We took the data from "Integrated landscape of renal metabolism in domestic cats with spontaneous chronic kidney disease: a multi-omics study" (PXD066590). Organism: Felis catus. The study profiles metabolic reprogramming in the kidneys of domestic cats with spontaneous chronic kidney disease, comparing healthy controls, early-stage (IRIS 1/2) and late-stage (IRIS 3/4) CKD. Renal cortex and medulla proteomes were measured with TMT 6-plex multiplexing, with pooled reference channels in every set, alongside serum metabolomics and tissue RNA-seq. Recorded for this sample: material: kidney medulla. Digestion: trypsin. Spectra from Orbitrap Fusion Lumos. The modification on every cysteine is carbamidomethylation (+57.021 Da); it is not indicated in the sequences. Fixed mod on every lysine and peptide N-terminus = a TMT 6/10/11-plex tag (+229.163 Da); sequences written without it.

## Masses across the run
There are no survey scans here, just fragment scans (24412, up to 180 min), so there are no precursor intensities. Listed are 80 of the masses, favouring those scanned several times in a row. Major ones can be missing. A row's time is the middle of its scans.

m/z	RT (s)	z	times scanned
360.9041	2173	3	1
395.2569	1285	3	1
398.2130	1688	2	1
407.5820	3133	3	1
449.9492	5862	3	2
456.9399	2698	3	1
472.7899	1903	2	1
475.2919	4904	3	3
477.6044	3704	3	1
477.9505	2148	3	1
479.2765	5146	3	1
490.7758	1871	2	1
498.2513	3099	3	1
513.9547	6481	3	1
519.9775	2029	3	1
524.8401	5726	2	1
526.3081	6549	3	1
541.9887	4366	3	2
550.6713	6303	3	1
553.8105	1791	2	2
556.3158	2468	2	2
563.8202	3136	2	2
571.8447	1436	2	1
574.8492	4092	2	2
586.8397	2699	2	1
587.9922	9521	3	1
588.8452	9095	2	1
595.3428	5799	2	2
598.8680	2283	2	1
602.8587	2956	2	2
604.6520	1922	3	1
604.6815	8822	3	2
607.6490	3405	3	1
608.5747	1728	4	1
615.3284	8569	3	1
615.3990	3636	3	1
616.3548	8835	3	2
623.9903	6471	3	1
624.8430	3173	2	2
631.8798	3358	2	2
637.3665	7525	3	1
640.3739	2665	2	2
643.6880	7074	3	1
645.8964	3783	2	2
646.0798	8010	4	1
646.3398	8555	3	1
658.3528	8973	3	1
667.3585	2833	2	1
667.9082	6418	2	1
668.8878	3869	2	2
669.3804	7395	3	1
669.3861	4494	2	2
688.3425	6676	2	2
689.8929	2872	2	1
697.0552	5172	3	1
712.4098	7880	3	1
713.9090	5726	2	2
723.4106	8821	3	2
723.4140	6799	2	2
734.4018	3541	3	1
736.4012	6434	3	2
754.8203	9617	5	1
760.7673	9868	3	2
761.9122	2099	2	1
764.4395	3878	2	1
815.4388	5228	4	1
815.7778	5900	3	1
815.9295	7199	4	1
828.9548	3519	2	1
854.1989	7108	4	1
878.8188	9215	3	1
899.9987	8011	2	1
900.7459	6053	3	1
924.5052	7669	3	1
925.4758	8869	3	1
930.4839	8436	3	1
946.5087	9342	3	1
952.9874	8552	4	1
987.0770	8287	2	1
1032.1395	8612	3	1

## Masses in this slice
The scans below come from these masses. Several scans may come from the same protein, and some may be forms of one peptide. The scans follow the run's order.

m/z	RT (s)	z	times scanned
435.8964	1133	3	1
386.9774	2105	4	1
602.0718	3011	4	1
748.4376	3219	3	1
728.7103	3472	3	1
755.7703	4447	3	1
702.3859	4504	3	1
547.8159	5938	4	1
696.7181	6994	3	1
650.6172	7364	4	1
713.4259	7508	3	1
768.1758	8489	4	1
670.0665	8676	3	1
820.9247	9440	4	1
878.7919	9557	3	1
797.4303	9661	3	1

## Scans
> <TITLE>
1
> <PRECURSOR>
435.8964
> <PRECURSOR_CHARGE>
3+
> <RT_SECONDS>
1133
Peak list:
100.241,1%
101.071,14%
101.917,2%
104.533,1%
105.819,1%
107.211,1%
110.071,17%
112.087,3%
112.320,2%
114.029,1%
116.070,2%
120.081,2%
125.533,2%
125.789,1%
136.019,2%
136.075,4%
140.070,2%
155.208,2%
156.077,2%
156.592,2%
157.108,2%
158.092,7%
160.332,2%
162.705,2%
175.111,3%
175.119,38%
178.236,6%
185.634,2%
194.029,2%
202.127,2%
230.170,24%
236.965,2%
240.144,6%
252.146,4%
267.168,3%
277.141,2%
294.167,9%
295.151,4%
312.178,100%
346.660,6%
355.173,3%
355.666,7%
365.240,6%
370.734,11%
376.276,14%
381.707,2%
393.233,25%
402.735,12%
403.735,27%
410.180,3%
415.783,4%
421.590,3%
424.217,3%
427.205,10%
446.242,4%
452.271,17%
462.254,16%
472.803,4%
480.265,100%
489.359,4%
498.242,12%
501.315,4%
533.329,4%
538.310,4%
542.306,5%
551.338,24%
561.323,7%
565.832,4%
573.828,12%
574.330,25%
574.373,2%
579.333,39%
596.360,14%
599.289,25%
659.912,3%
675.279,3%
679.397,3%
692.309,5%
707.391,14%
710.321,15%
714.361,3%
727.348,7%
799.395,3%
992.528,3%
Annotated peaks: 175.119 (y1), 312.178 (y2), 156.592 (y2^2), 427.205 (y3), 498.242 (y4), 599.289 (y5), 727.348 (y6), 393.233 (b1), 480.265 (b2), 579.333 (b3), 707.391 (b4), 157.108 (y1-H2O), 158.092 (y1-NH3), 294.167 (y2-H2O), 295.151 (y2-NH3), 410.180 (y3-NH3), 710.321 (y6-NH3), 355.173 (y6-H2O^2), 355.666 (y6-NH3^2), 462.254 (b2-H2O), 561.323 (b3-H2O), 365.240 (a1), 452.271 (a2), 551.338 (a3), 679.397 (a4), 101.071 (immonium Q), 110.071 (immonium H), 112.087 (immonium R-NH3), 136.075 (immonium Y), 230.170 (cleaved tag)
Best hit: YSVQTADHR
Confidence: almost certain, 99%
Other contenders: none
From: Fascin (FSCN1, A0ABI7WIB7)

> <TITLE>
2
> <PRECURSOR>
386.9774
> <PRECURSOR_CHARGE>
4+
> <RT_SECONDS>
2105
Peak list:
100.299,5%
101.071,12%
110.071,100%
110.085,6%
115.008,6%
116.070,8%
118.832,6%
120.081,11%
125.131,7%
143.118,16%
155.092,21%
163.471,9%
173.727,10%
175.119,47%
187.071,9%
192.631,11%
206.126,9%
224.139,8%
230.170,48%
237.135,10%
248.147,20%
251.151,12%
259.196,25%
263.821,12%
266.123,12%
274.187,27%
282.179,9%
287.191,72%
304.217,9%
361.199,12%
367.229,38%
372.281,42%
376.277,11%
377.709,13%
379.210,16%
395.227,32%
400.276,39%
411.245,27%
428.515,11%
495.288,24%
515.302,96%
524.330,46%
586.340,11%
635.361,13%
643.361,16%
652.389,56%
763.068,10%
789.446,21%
Annotated peaks: 175.119 (y1), 274.187 (y2), 411.245 (y3), 206.126 (y3^2), 524.330 (y4), 652.389 (y5), 789.446 (y6), 395.227 (y6^2), 263.821 (y6^3), 287.191 (b1), 400.276 (b2), 515.302 (b3), 586.340 (b4), 643.361 (b5), 635.361 (y5-NH3), 259.196 (a1), 372.281 (a2), 187.071 (DA internal), 237.135 (HV internal), 251.151 (LH internal), 266.123 (HQ internal), 379.210 (LHQ internal), 101.071 (immonium Q), 110.071 (immonium H), 230.170 (cleaved tag)
Best hit: GLDAGLHQLHVR
Confidence: almost certain, 99%
Other contenders: none
From: C-type lectin domain-containing protein (CLEC11A, A0ABI8AKB1)

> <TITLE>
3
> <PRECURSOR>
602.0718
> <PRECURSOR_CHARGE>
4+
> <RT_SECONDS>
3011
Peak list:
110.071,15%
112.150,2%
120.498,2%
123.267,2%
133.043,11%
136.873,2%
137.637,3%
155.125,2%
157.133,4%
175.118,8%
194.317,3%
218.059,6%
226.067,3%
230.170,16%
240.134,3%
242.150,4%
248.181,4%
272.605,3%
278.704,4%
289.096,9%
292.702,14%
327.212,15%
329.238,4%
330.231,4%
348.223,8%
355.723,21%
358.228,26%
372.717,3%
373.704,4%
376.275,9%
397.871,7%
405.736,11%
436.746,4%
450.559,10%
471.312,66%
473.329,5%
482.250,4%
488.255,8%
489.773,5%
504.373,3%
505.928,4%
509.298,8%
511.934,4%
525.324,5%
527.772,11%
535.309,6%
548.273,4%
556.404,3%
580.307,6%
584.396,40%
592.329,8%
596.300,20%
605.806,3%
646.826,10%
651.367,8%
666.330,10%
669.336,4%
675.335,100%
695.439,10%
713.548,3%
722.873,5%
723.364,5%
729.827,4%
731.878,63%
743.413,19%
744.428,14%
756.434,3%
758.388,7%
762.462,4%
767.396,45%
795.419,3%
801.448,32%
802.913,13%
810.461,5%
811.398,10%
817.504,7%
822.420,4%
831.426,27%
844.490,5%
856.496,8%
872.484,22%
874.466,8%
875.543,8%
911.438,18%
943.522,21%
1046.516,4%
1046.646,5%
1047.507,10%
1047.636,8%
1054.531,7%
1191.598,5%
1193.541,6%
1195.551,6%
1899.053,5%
Annotated peaks: 175.118 (y1), 695.439 (y3), 348.223 (y3^2), 810.461 (y4), 405.736 (y4^2), 1054.531 (y6), 527.772 (y6^2), 1191.598 (y7), 596.300 (y7^2), 397.871 (y7^3), 646.826 (y8^2), 675.335 (y9^2), 450.559 (y9^3), 731.878 (y10^2), 488.255 (y10^3), 767.396 (y11^2), 511.934 (y11^3), 802.913 (y12^2), 831.426 (y13^2), 911.438 (y14^2), 358.228 (b1), 471.312 (b2), 584.396 (b3), 744.428 (b4), 801.448 (b5), 872.484 (b6), 943.522 (b7), 666.330 (y9-H2O^2), 722.873 (y10-H2O^2), 723.364 (y10-NH3^2), 758.388 (y11-H2O^2), 822.420 (y13-H2O^2), 330.231 (a1), 556.404 (a3), 844.490 (a6), 218.059 (CG internal), 242.150 (AIG internal), 289.096 (CGA internal), 110.071 (immonium H), 133.043 (immonium C(cam)), 230.170 (cleaved tag)
Best hit: QLLCGAAIGTHEDDKYR
Confidence: almost certain, 99%
Other contenders: none
From: Inosine-5'-monophosphate dehydrogenase (IMPDH2, A0ABI8ASS7)

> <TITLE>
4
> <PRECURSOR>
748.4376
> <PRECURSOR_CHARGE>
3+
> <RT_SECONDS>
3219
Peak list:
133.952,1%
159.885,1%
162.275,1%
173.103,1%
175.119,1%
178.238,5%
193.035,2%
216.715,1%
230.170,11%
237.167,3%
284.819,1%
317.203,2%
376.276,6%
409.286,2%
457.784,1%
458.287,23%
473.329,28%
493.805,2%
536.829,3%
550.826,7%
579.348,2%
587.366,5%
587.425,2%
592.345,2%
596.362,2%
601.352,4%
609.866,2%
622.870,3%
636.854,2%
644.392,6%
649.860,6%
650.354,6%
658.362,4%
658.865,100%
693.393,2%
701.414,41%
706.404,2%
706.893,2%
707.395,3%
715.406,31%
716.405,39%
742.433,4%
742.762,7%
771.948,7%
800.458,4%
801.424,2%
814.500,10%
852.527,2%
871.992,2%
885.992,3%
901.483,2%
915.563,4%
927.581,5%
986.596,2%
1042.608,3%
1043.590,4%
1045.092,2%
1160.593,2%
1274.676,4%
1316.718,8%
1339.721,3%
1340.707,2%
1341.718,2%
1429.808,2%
Annotated peaks: 376.276 (y1), 473.329 (y2), 237.167 (y2^2), 701.414 (y4), 814.500 (y5), 927.581 (y6), 1316.718 (b8), 658.865 (b8^2), 1429.808 (b9), 715.406 (b9^2), 771.948 (b10^2), 885.992 (b12^2), 650.354 (b3-H2O), 649.860 (b8-H2O^2), 706.404 (b9-H2O^2), 706.893 (b9-NH3^2), 742.433 (precursor-H2O^3), 742.762 (precursor-NH3^3), 230.170 (cleaved tag), 707.395 (b9-NH3^2 M+1)
Best hit: QFYERLHLLLMPPK
Confidence: less likely, 35%
Other contenders: anything else [more likely than not, 65%]
From: Anion exchange protein (SLC4A2, A0ABI7ZZ76), if the peptide is right

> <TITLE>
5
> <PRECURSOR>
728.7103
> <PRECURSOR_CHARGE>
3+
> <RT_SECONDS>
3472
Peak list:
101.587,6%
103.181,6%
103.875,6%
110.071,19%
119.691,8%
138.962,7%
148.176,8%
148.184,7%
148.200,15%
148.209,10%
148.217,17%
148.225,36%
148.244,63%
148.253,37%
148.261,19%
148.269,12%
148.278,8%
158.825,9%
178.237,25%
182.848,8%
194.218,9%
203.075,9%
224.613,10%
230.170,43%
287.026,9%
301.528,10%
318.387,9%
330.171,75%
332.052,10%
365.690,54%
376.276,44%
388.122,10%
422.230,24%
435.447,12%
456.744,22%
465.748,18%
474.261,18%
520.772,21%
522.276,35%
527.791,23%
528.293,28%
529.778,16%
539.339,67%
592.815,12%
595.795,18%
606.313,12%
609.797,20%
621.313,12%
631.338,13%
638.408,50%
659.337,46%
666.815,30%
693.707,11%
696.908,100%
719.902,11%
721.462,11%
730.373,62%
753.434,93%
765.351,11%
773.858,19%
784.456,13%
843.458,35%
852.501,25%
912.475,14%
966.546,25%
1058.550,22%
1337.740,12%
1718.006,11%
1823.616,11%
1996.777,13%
Annotated peaks: 376.276 (y1), 539.339 (y2), 638.408 (y3), 753.434 (y4), 852.501 (y5), 966.546 (y6), 522.276 (b2), 659.337 (b3), 330.171 (b3^2), 730.373 (b4), 365.690 (b4^2), 843.458 (b5), 422.230 (b5^2), 465.748 (b6^2), 1058.550 (b7), 529.778 (b7^2), 609.797 (b8^2), 666.815 (b9^2), 773.858 (b11^2), 912.475 (b6-H2O), 456.744 (b6-H2O^2), 520.772 (b7-H2O^2), 765.351 (b11-NH3^2), 631.338 (a3), 110.071 (immonium H), 230.170 (cleaved tag)
Best hit: YEHALSQCNVDVYK
Confidence: almost certain, 99%
Other contenders: none
From: Dynactin subunit 1 (DCTN1, A0ABI7Y8T0)

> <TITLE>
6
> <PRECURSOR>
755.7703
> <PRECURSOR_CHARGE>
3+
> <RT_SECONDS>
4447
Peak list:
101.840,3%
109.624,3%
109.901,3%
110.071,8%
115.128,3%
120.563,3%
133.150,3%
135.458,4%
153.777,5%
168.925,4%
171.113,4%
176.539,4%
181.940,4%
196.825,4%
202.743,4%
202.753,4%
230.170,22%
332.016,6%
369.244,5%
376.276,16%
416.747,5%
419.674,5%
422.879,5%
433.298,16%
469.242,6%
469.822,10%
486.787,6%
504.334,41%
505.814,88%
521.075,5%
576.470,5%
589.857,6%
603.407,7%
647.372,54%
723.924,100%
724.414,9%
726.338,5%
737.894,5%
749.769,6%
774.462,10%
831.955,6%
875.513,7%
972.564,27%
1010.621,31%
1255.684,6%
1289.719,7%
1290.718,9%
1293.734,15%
Annotated peaks: 376.276 (y1), 433.298 (y2), 504.334 (y3), 603.407 (y4), 774.462 (y6), 875.513 (y7), 972.564 (y8), 486.787 (y8^2), 1255.684 (y11), 1010.621 (b7), 505.814 (b7^2), 589.857 (b9^2), 1293.734 (b10), 647.372 (b10^2), 831.955 (b14^2), 749.769 (precursor-H2O^3), 171.113 (VA internal), 469.242 (PTGNV internal), 230.170 (cleaved tag)
Best hit: SRPVILDPADPTGNVAGK
Confidence: almost certain, 99%
Other contenders: none
From: 2'-5' oligoadenylate synthase (OAS1, A0ABI7XVL7)

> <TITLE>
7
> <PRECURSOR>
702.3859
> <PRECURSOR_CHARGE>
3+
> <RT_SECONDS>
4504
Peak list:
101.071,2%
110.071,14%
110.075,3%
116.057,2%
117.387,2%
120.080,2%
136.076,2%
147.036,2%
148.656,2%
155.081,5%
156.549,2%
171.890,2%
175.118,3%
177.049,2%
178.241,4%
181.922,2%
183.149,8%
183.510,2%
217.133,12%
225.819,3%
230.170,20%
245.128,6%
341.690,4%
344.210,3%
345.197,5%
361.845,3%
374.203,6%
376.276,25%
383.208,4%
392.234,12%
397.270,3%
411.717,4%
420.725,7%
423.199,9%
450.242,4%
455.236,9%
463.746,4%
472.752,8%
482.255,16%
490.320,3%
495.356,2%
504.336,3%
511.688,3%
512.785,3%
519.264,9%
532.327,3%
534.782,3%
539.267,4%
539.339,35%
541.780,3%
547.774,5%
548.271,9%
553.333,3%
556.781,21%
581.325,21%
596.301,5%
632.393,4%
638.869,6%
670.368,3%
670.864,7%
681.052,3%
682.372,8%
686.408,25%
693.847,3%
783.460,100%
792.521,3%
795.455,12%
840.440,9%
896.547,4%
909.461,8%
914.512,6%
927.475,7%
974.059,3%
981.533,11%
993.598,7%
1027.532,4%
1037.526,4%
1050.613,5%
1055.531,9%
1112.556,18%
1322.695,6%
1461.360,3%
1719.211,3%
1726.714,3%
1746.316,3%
Annotated peaks: 376.276 (y1), 539.339 (y2), 686.408 (y3), 783.460 (y4), 392.234 (y4^2), 896.547 (y5), 993.598 (y6), 1050.613 (y7), 345.197 (b1), 482.255 (b2), 581.325 (b3), 682.372 (b4), 341.690 (b4^2), 840.440 (b6), 420.725 (b6^2), 927.475 (b7), 1055.531 (b8), 1112.556 (b9), 556.781 (b9^2), 1322.695 (b11), 383.208 (b5-H2O^2), 411.717 (b6-H2O^2), 909.461 (b7-H2O), 455.236 (b7-H2O^2), 1037.526 (b8-H2O), 519.264 (b8-H2O^2), 547.774 (b9-H2O^2), 548.271 (b9-NH3^2), 596.301 (b10-H2O^2), 553.333 (a3), 1027.532 (a8), 155.081 (GP internal), 217.133 (PF-CO internal), 245.128 (PF internal), 101.071 (immonium Q), 110.071 (immonium H), 120.080 (immonium F), 136.076 (immonium Y), 230.170 (cleaved tag)
Best hit: DHVTTGSQGPLPFYK
Confidence: almost certain, 99%
Other contenders: none
From: Large ribosomal subunit protein bL12 oligomerization domain-containing protein (MRPL12, A0ABI7ZN58)

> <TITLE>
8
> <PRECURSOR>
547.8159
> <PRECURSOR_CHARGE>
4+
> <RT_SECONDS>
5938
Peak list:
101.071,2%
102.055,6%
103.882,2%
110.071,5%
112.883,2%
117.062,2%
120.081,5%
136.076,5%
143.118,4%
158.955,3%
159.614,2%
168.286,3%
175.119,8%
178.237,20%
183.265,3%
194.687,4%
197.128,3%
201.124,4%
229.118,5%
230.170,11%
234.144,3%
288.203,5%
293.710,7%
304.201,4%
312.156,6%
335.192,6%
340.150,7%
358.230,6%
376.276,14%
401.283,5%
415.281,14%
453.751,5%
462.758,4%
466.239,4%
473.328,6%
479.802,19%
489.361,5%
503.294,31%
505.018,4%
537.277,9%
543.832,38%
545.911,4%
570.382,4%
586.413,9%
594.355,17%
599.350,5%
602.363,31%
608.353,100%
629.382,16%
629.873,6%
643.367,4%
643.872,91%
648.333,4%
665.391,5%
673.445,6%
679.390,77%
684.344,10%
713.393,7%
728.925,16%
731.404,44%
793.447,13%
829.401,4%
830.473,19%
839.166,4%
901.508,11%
Annotated peaks: 175.119 (y1), 288.203 (y2), 503.294 (y4), 602.363 (y5), 731.404 (y6), 830.473 (y7), 901.508 (y8), 415.281 (b3^2), 479.802 (b4^2), 543.832 (b5^2), 608.353 (b6^2), 643.872 (b7^2), 679.390 (b8^2), 728.925 (b9^2), 793.447 (b10^2), 713.393 (y6-H2O), 599.350 (b6-H2O^2), 201.124 (VE-CO internal), 229.118 (VE internal), 101.071 (immonium Q), 102.055 (immonium E), 230.170 (cleaved tag)
Best hit: KEIEQEAAVEVSQLR selected as M+1
Confidence: almost certain, 99%
Other contenders: none
From: Cytochrome b-c1 complex subunit Rieske, mitochondrial (UQCRFS1, A0ABI7W692)

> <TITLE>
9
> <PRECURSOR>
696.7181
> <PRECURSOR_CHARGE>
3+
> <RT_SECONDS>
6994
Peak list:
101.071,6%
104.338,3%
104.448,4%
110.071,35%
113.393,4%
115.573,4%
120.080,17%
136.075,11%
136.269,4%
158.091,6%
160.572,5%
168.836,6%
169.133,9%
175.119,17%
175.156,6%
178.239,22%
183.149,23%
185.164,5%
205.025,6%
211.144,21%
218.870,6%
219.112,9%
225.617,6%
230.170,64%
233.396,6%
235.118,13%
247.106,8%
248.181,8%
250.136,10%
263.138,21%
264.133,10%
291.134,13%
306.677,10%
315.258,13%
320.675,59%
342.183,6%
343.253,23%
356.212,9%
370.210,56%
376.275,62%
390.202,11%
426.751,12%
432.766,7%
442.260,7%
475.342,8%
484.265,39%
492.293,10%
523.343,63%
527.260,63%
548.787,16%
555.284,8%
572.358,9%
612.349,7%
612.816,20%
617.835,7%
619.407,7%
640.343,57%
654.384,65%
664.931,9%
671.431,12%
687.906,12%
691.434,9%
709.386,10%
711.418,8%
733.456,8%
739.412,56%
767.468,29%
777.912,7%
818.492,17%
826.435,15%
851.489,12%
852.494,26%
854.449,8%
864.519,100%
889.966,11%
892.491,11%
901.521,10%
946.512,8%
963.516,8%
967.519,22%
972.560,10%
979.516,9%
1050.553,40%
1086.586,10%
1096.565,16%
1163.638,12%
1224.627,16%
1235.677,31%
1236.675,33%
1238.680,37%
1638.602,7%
Annotated peaks: 376.275 (y1), 523.343 (y2), 654.384 (y3), 767.468 (y4), 864.519 (y5), 432.766 (y5^2), 390.202 (b1), 527.260 (b2), 264.133 (b2^2), 640.343 (b3), 320.675 (b3^2), 739.412 (b4), 370.210 (b4^2), 852.494 (b5), 426.751 (b5^2), 967.519 (b6), 484.265 (b6^2), 1096.565 (b7), 548.787 (b7^2), 1224.627 (b8), 612.816 (b8^2), 612.349 (a3), 711.418 (a4), 183.149 (PL-CO internal), 211.144 (PL internal), 342.183 (PLM internal), 101.071 (immonium Q), 110.071 (immonium H), 120.080 (immonium F), 230.170 (cleaved tag)
Best hit: CHLVIDEQPLMFK
Confidence: almost certain, 99%
Other contenders: none
From: LIM zinc finger domain containing 2 (LIMS2, A0ABI7YP24)

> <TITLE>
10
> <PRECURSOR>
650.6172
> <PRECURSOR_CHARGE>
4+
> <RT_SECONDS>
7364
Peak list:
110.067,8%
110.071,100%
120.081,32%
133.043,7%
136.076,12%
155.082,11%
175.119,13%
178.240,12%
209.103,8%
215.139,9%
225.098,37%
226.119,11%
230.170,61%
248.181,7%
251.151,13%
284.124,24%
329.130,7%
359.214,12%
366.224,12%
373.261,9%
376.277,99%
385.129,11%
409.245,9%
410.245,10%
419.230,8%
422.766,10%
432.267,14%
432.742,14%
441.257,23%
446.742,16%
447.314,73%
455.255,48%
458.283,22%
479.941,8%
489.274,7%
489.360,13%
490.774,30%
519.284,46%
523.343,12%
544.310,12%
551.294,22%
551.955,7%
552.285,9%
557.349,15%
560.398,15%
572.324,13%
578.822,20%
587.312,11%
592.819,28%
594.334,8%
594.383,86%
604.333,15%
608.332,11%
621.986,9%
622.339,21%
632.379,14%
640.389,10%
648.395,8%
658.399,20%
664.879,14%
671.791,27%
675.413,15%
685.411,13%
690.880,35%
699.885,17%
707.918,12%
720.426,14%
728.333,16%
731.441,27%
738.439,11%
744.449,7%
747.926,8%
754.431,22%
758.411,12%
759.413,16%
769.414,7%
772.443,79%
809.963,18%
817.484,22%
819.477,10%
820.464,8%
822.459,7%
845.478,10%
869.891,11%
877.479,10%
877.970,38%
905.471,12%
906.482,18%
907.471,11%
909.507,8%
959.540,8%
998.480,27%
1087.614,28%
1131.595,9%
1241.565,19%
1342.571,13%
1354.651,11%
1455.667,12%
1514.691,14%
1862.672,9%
Annotated peaks: 376.277 (y1), 447.314 (y2), 594.383 (y3), 731.441 (y4), 366.224 (y4^2), 422.766 (y5^2), 1087.614 (y8), 544.310 (y8^2), 707.918 (y11^2), 809.963 (y13^2), 845.478 (y14^2), 359.214 (b1), 458.283 (b2), 557.349 (b3), 658.399 (b4), 772.443 (b5), 909.507 (b6), 455.255 (b6^2), 490.774 (b7^2), 519.284 (b8^2), 592.819 (b9^2), 699.885 (b11^2), 820.464 (b14^2), 877.970 (b15^2), 640.389 (b4-H2O), 754.431 (b5-H2O), 446.742 (b6-NH3^2), 690.880 (b11-H2O^2), 744.449 (a5), 209.103 (HA internal), 215.139 (LT internal), 251.151 (LH internal), 419.230 (GFLT internal), 110.071 (immonium H), 120.081 (immonium F), 230.170 (cleaved tag)
Best hit: EVVTNHAGFLTIGADLHFAK selected as M+1
Confidence: almost certain, 99%
Other contenders: none
From: Phospholipid transfer protein (PLTP, A0ABI8A088)

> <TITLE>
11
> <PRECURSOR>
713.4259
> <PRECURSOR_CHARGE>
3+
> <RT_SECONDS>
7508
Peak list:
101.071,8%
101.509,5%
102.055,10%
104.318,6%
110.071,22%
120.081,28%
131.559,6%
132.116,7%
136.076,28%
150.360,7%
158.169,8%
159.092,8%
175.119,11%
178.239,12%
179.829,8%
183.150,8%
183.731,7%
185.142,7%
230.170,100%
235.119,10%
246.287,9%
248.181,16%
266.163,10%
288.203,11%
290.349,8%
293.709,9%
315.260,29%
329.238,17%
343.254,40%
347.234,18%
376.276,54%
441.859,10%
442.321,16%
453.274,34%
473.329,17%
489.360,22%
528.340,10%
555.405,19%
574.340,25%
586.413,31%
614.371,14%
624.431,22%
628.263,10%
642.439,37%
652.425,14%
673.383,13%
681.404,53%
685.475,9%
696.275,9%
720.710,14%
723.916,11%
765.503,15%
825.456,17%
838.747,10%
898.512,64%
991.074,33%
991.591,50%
Annotated peaks: 376.276 (y1), 489.360 (y2), 652.425 (y3), 765.503 (y4), 898.512 (y13^2), 343.254 (b1), 347.234 (b4^2), 453.274 (b6^2), 574.340 (b8^2), 825.456 (b12^2), 315.260 (a1), 102.055 (immonium E), 136.076 (immonium Y), 230.170 (cleaved tag)
Best hit: LPPRPDLEPELYLK
Confidence: almost certain, 99%
Other contenders: none
From: Ig-like domain-containing protein (TAPBP, A0ABI8ACS0)

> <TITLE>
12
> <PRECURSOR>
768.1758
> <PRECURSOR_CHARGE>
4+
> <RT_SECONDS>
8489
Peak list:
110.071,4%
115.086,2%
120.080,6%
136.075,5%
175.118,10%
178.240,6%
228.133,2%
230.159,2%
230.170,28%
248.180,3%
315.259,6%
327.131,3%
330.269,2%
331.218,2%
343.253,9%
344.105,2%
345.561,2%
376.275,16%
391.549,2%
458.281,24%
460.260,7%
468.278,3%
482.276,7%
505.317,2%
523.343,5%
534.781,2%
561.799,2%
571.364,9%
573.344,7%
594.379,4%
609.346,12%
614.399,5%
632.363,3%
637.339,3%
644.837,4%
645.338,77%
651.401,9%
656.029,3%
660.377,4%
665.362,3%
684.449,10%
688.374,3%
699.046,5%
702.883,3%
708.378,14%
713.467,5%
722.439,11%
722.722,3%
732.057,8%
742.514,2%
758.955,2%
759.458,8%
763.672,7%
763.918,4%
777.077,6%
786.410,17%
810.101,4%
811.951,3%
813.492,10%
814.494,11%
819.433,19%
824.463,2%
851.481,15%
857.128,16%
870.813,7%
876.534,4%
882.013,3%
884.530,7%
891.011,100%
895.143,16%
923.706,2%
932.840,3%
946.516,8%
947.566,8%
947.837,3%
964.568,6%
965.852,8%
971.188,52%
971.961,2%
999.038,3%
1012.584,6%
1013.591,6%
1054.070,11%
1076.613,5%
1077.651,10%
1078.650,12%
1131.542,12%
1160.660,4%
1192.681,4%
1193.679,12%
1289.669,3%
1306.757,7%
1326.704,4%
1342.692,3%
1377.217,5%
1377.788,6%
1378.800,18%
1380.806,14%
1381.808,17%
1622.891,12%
Annotated peaks: 175.118 (y1), 614.399 (y5), 713.467 (y6), 876.534 (y7), 947.566 (y8), 1076.613 (y9), 1326.704 (y11), 891.011 (y13^2), 1054.070 (y16^2), 870.813 (y20^3), 331.218 (b1), 460.260 (b2), 573.344 (b3), 660.377 (b4), 482.276 (b6^2), 1289.669 (b9), 645.338 (b9^2), 665.362 (b13^3), 708.378 (b14^3), 732.057 (b15^3), 786.410 (b16^3), 819.433 (b17^3), 857.128 (b18^3), 895.143 (b19^3), 932.840 (b20^3), 965.852 (b21^3), 882.013 (y13-H2O^2), 946.516 (b6-NH3), 763.672 (precursor-H2O^4), 763.918 (precursor-NH3^4), 228.133 (LN internal), 327.131 (PND internal), 120.080 (immonium F), 136.075 (immonium Y), 230.170 (cleaved tag)
Best hit: TEISFRPNDPKSYEAYVLNIVR
Confidence: almost certain, 99%
Other contenders: none
From: Sodium/potassium-transporting ATPase subunit beta (ATP1B1, A0ABI7W9M3)

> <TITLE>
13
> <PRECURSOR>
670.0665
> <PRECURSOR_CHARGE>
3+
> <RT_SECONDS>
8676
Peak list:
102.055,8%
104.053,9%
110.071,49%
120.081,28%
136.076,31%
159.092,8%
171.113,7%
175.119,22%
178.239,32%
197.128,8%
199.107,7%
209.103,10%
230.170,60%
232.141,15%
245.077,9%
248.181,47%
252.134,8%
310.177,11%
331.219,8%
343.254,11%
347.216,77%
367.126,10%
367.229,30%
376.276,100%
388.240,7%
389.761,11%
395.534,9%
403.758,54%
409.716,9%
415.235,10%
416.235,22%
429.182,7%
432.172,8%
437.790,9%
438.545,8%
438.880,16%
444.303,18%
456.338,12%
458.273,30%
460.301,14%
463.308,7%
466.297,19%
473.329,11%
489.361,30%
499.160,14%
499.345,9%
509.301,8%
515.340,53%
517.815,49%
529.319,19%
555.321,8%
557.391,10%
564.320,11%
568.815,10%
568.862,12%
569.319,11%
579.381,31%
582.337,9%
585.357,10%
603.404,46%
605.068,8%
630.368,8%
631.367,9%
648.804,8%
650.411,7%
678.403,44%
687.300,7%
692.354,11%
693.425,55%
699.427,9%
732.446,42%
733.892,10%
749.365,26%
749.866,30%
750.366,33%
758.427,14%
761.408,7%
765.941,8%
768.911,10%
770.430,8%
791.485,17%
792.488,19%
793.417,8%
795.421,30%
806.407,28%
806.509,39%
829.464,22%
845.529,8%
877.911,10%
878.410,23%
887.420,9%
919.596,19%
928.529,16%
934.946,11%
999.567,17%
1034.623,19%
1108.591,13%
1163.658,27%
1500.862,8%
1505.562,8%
Annotated peaks: 376.276 (y1), 489.361 (y2), 603.404 (y3), 732.446 (y4), 845.529 (y5), 367.229 (b1), 466.297 (b2), 579.381 (b3), 693.425 (b4), 347.216 (b4^2), 806.509 (b5), 403.758 (b5^2), 919.596 (b6), 460.301 (b6^2), 1034.623 (b7), 517.815 (b7^2), 1163.658 (b8), 582.337 (b8^2), 509.301 (b7-NH3^2), 630.368 (b9-NH3^2), 102.055 (immonium E), 110.071 (immonium H), 230.170 (cleaved tag)
Best hit: HVLNLLDEIENIK
Confidence: almost certain, 99%
Other contenders: none
From: Exocyst complex component Sec8 (EXOC4, A0ABI7WRG9)

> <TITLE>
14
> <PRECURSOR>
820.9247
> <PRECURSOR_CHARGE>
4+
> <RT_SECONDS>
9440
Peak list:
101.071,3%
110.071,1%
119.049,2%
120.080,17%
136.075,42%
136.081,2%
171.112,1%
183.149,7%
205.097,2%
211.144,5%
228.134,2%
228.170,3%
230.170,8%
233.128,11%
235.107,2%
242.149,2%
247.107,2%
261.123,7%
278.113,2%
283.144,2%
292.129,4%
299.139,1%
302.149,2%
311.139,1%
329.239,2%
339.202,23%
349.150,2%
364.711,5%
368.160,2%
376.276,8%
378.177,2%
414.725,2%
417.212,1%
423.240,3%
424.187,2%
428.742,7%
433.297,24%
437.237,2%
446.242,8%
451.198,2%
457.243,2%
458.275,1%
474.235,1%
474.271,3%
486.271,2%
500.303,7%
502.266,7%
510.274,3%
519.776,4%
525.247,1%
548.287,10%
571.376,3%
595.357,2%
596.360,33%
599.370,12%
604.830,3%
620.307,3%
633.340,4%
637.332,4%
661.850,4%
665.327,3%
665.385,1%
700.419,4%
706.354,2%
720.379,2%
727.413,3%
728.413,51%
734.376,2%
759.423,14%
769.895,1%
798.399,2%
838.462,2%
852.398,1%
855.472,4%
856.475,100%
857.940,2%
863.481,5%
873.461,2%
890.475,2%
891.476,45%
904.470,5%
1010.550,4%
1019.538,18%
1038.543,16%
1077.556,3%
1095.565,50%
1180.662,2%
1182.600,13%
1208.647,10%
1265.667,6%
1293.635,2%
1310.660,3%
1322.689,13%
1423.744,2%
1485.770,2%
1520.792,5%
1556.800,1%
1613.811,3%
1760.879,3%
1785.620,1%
Annotated peaks: 376.276 (y1), 433.297 (y2), 596.360 (y3), 759.423 (y4), 856.475 (y5), 428.742 (y5^2), 1019.538 (y6), 510.274 (y6^2), 1182.600 (y7), 1310.660 (y8), 1423.744 (y9), 1520.792 (y10), 329.239 (b1), 500.303 (b3), 599.370 (b4), 728.413 (b5), 891.476 (b6), 1038.543 (b7), 1095.565 (b8), 1208.647 (b9), 1265.667 (b10), 1322.689 (b11), 1556.800 (b13), 1613.811 (b14), 1760.879 (b15), 1293.635 (y8-NH3), 873.461 (b6-H2O), 1077.556 (b8-H2O), 571.376 (a4), 700.419 (a5), 863.481 (a6), 1010.550 (a7), 1180.662 (a9), 171.112 (GL internal), 183.149 (PL-CO internal), 205.097 (FG internal), 211.144 (PL internal), 228.134 (GLG internal), 233.128 (YP-CO internal), 235.107 (YA internal), 242.149 (LQ internal), 261.123 (YP internal), 278.113 (GGY internal), 283.144 (YF-CO internal), 292.129 (QY internal), 302.149 (GFP internal), 311.139 (YF internal), 339.202 (PLQ internal), 349.150 (GGYA internal), 368.160 (YFG internal), 424.187 (YYP internal), 486.271 (FPLQ internal), 502.266 (PLQY internal), 665.327 (PLQYY internal), 101.071 (immonium Q), 120.080 (immonium F), 136.075 (immonium Y), 230.170 (cleaved tag)
Best hit: VGNVEYFGLGGYAGFPLQYYPYYGK
Confidence: almost certain, 99%
Other contenders: none
From: Sodium/potassium-transporting ATPase subunit beta (ATP1B1, A0ABI7W9M3)

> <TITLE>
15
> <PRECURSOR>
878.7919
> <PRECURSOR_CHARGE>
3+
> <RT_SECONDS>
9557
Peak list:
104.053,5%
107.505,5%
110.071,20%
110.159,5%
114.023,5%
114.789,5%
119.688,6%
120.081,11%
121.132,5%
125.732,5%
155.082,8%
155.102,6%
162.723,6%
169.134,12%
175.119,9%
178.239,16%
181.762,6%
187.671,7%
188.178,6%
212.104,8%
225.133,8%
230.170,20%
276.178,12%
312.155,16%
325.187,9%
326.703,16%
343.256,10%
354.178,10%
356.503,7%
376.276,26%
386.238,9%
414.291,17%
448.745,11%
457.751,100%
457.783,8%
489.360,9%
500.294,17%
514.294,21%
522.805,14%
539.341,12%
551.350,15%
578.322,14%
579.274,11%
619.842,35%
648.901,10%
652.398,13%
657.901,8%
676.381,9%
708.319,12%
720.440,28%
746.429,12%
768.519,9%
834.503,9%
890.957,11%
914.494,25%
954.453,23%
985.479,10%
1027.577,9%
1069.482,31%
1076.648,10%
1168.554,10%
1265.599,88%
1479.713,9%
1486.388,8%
Annotated peaks: 175.119 (y1), 579.274 (y4), 708.319 (y5), 954.453 (y7), 1069.482 (y8), 1168.554 (y9), 1265.599 (y10), 414.291 (b2), 551.350 (b3), 276.178 (b3^2), 652.398 (b4), 326.703 (b4^2), 914.494 (b6), 457.751 (b6^2), 1027.577 (b7), 514.294 (b7^2), 578.322 (b8^2), 448.745 (b6-H2O^2), 619.842 (b9-H2O^2), 676.381 (b10-H2O^2), 312.155 (PVD internal), 104.053 (immonium M), 110.071 (immonium H), 120.081 (immonium F), 230.170 (cleaved tag)
Best hit: AIHTFDLQTLPVDFVECLMR
Confidence: almost certain, 98%
Other contenders: none
From: Formin like 3 (FMNL3, A0ABI7YWX3)

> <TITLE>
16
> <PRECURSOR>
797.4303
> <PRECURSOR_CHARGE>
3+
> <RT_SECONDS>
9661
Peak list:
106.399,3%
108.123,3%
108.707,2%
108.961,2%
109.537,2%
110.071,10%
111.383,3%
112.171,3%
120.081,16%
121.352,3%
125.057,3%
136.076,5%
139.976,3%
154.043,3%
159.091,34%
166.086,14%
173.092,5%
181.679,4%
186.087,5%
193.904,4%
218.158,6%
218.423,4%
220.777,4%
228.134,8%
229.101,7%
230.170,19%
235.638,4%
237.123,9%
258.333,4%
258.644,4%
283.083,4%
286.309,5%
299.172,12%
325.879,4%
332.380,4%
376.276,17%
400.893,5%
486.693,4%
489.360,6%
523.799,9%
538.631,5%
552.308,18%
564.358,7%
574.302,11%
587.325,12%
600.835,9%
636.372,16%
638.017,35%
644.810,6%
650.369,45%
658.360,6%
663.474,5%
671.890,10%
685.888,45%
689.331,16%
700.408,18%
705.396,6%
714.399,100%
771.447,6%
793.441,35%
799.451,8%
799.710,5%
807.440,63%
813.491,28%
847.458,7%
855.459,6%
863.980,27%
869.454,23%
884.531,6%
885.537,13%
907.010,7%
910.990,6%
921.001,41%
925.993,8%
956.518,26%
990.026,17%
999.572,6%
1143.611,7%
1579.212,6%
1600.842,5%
Annotated peaks: 166.086 (y1), 237.123 (y2), 574.302 (b4), 689.331 (b5), 523.799 (b6^2), 552.308 (b7^2), 600.835 (b8^2), 650.369 (b9^2), 685.888 (b10^2), 714.399 (b11^2), 807.440 (b12^2), 863.980 (b13^2), 921.001 (b14^2), 956.518 (b15^2), 705.396 (b11-H2O^2), 855.459 (b13-NH3^2), 173.092 (AT internal), 186.087 (NA internal), 228.134 (LN internal), 299.172 (LNA internal), 120.081 (immonium F), 159.091 (immonium W), 230.170 (cleaved tag)
Best hit: GATDDKGPVAGWLNALEAF
Confidence: almost certain, 99%
Other contenders: none
From: Cytosolic non-specific dipeptidase (CNDP2, A0ABI7X4T6)

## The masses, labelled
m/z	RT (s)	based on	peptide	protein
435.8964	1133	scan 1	YSVQTADHR	FSCN1
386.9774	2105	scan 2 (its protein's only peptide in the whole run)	GLDAGLHQLHVR	CLEC11A (rests on one peptide)
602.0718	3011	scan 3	QLLCGAAIGTHEDDKYR	IMPDH2
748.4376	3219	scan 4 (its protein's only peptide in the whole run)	QFYERLHLLLMPPK (only a guess)	SLC4A2, if the peptide is right (rests on one peptide)
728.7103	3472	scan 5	YEHALSQCNVDVYK	DCTN1
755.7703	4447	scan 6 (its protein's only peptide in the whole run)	SRPVILDPADPTGNVAGK	OAS1 (rests on one peptide)
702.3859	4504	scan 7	DHVTTGSQGPLPFYK	MRPL12
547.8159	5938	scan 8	KEIEQEAAVEVSQLR selected as M+1	UQCRFS1
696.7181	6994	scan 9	CHLVIDEQPLMFK	LIMS2
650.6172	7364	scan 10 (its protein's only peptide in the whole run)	EVVTNHAGFLTIGADLHFAK selected as M+1	PLTP (rests on one peptide)
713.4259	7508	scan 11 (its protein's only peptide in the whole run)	LPPRPDLEPELYLK	TAPBP (rests on one peptide)
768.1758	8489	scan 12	TEISFRPNDPKSYEAYVLNIVR	ATP1B1
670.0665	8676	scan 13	HVLNLLDEIENIK	EXOC4
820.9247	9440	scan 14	VGNVEYFGLGGYAGFPLQYYPYYGK	ATP1B1
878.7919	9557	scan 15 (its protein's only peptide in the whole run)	AIHTFDLQTLPVDFVECLMR	FMNL3 (rests on one peptide)
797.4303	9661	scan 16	GATDDKGPVAGWLNALEAF	CNDP2

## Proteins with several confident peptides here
- Scans 12 and 14: 2 peptides of Sodium/potassium-transporting ATPase subunit beta (ATP1B1, A0ABI7W9M3). These scans cover residues 86-107 and 224-248 of its 303 residues.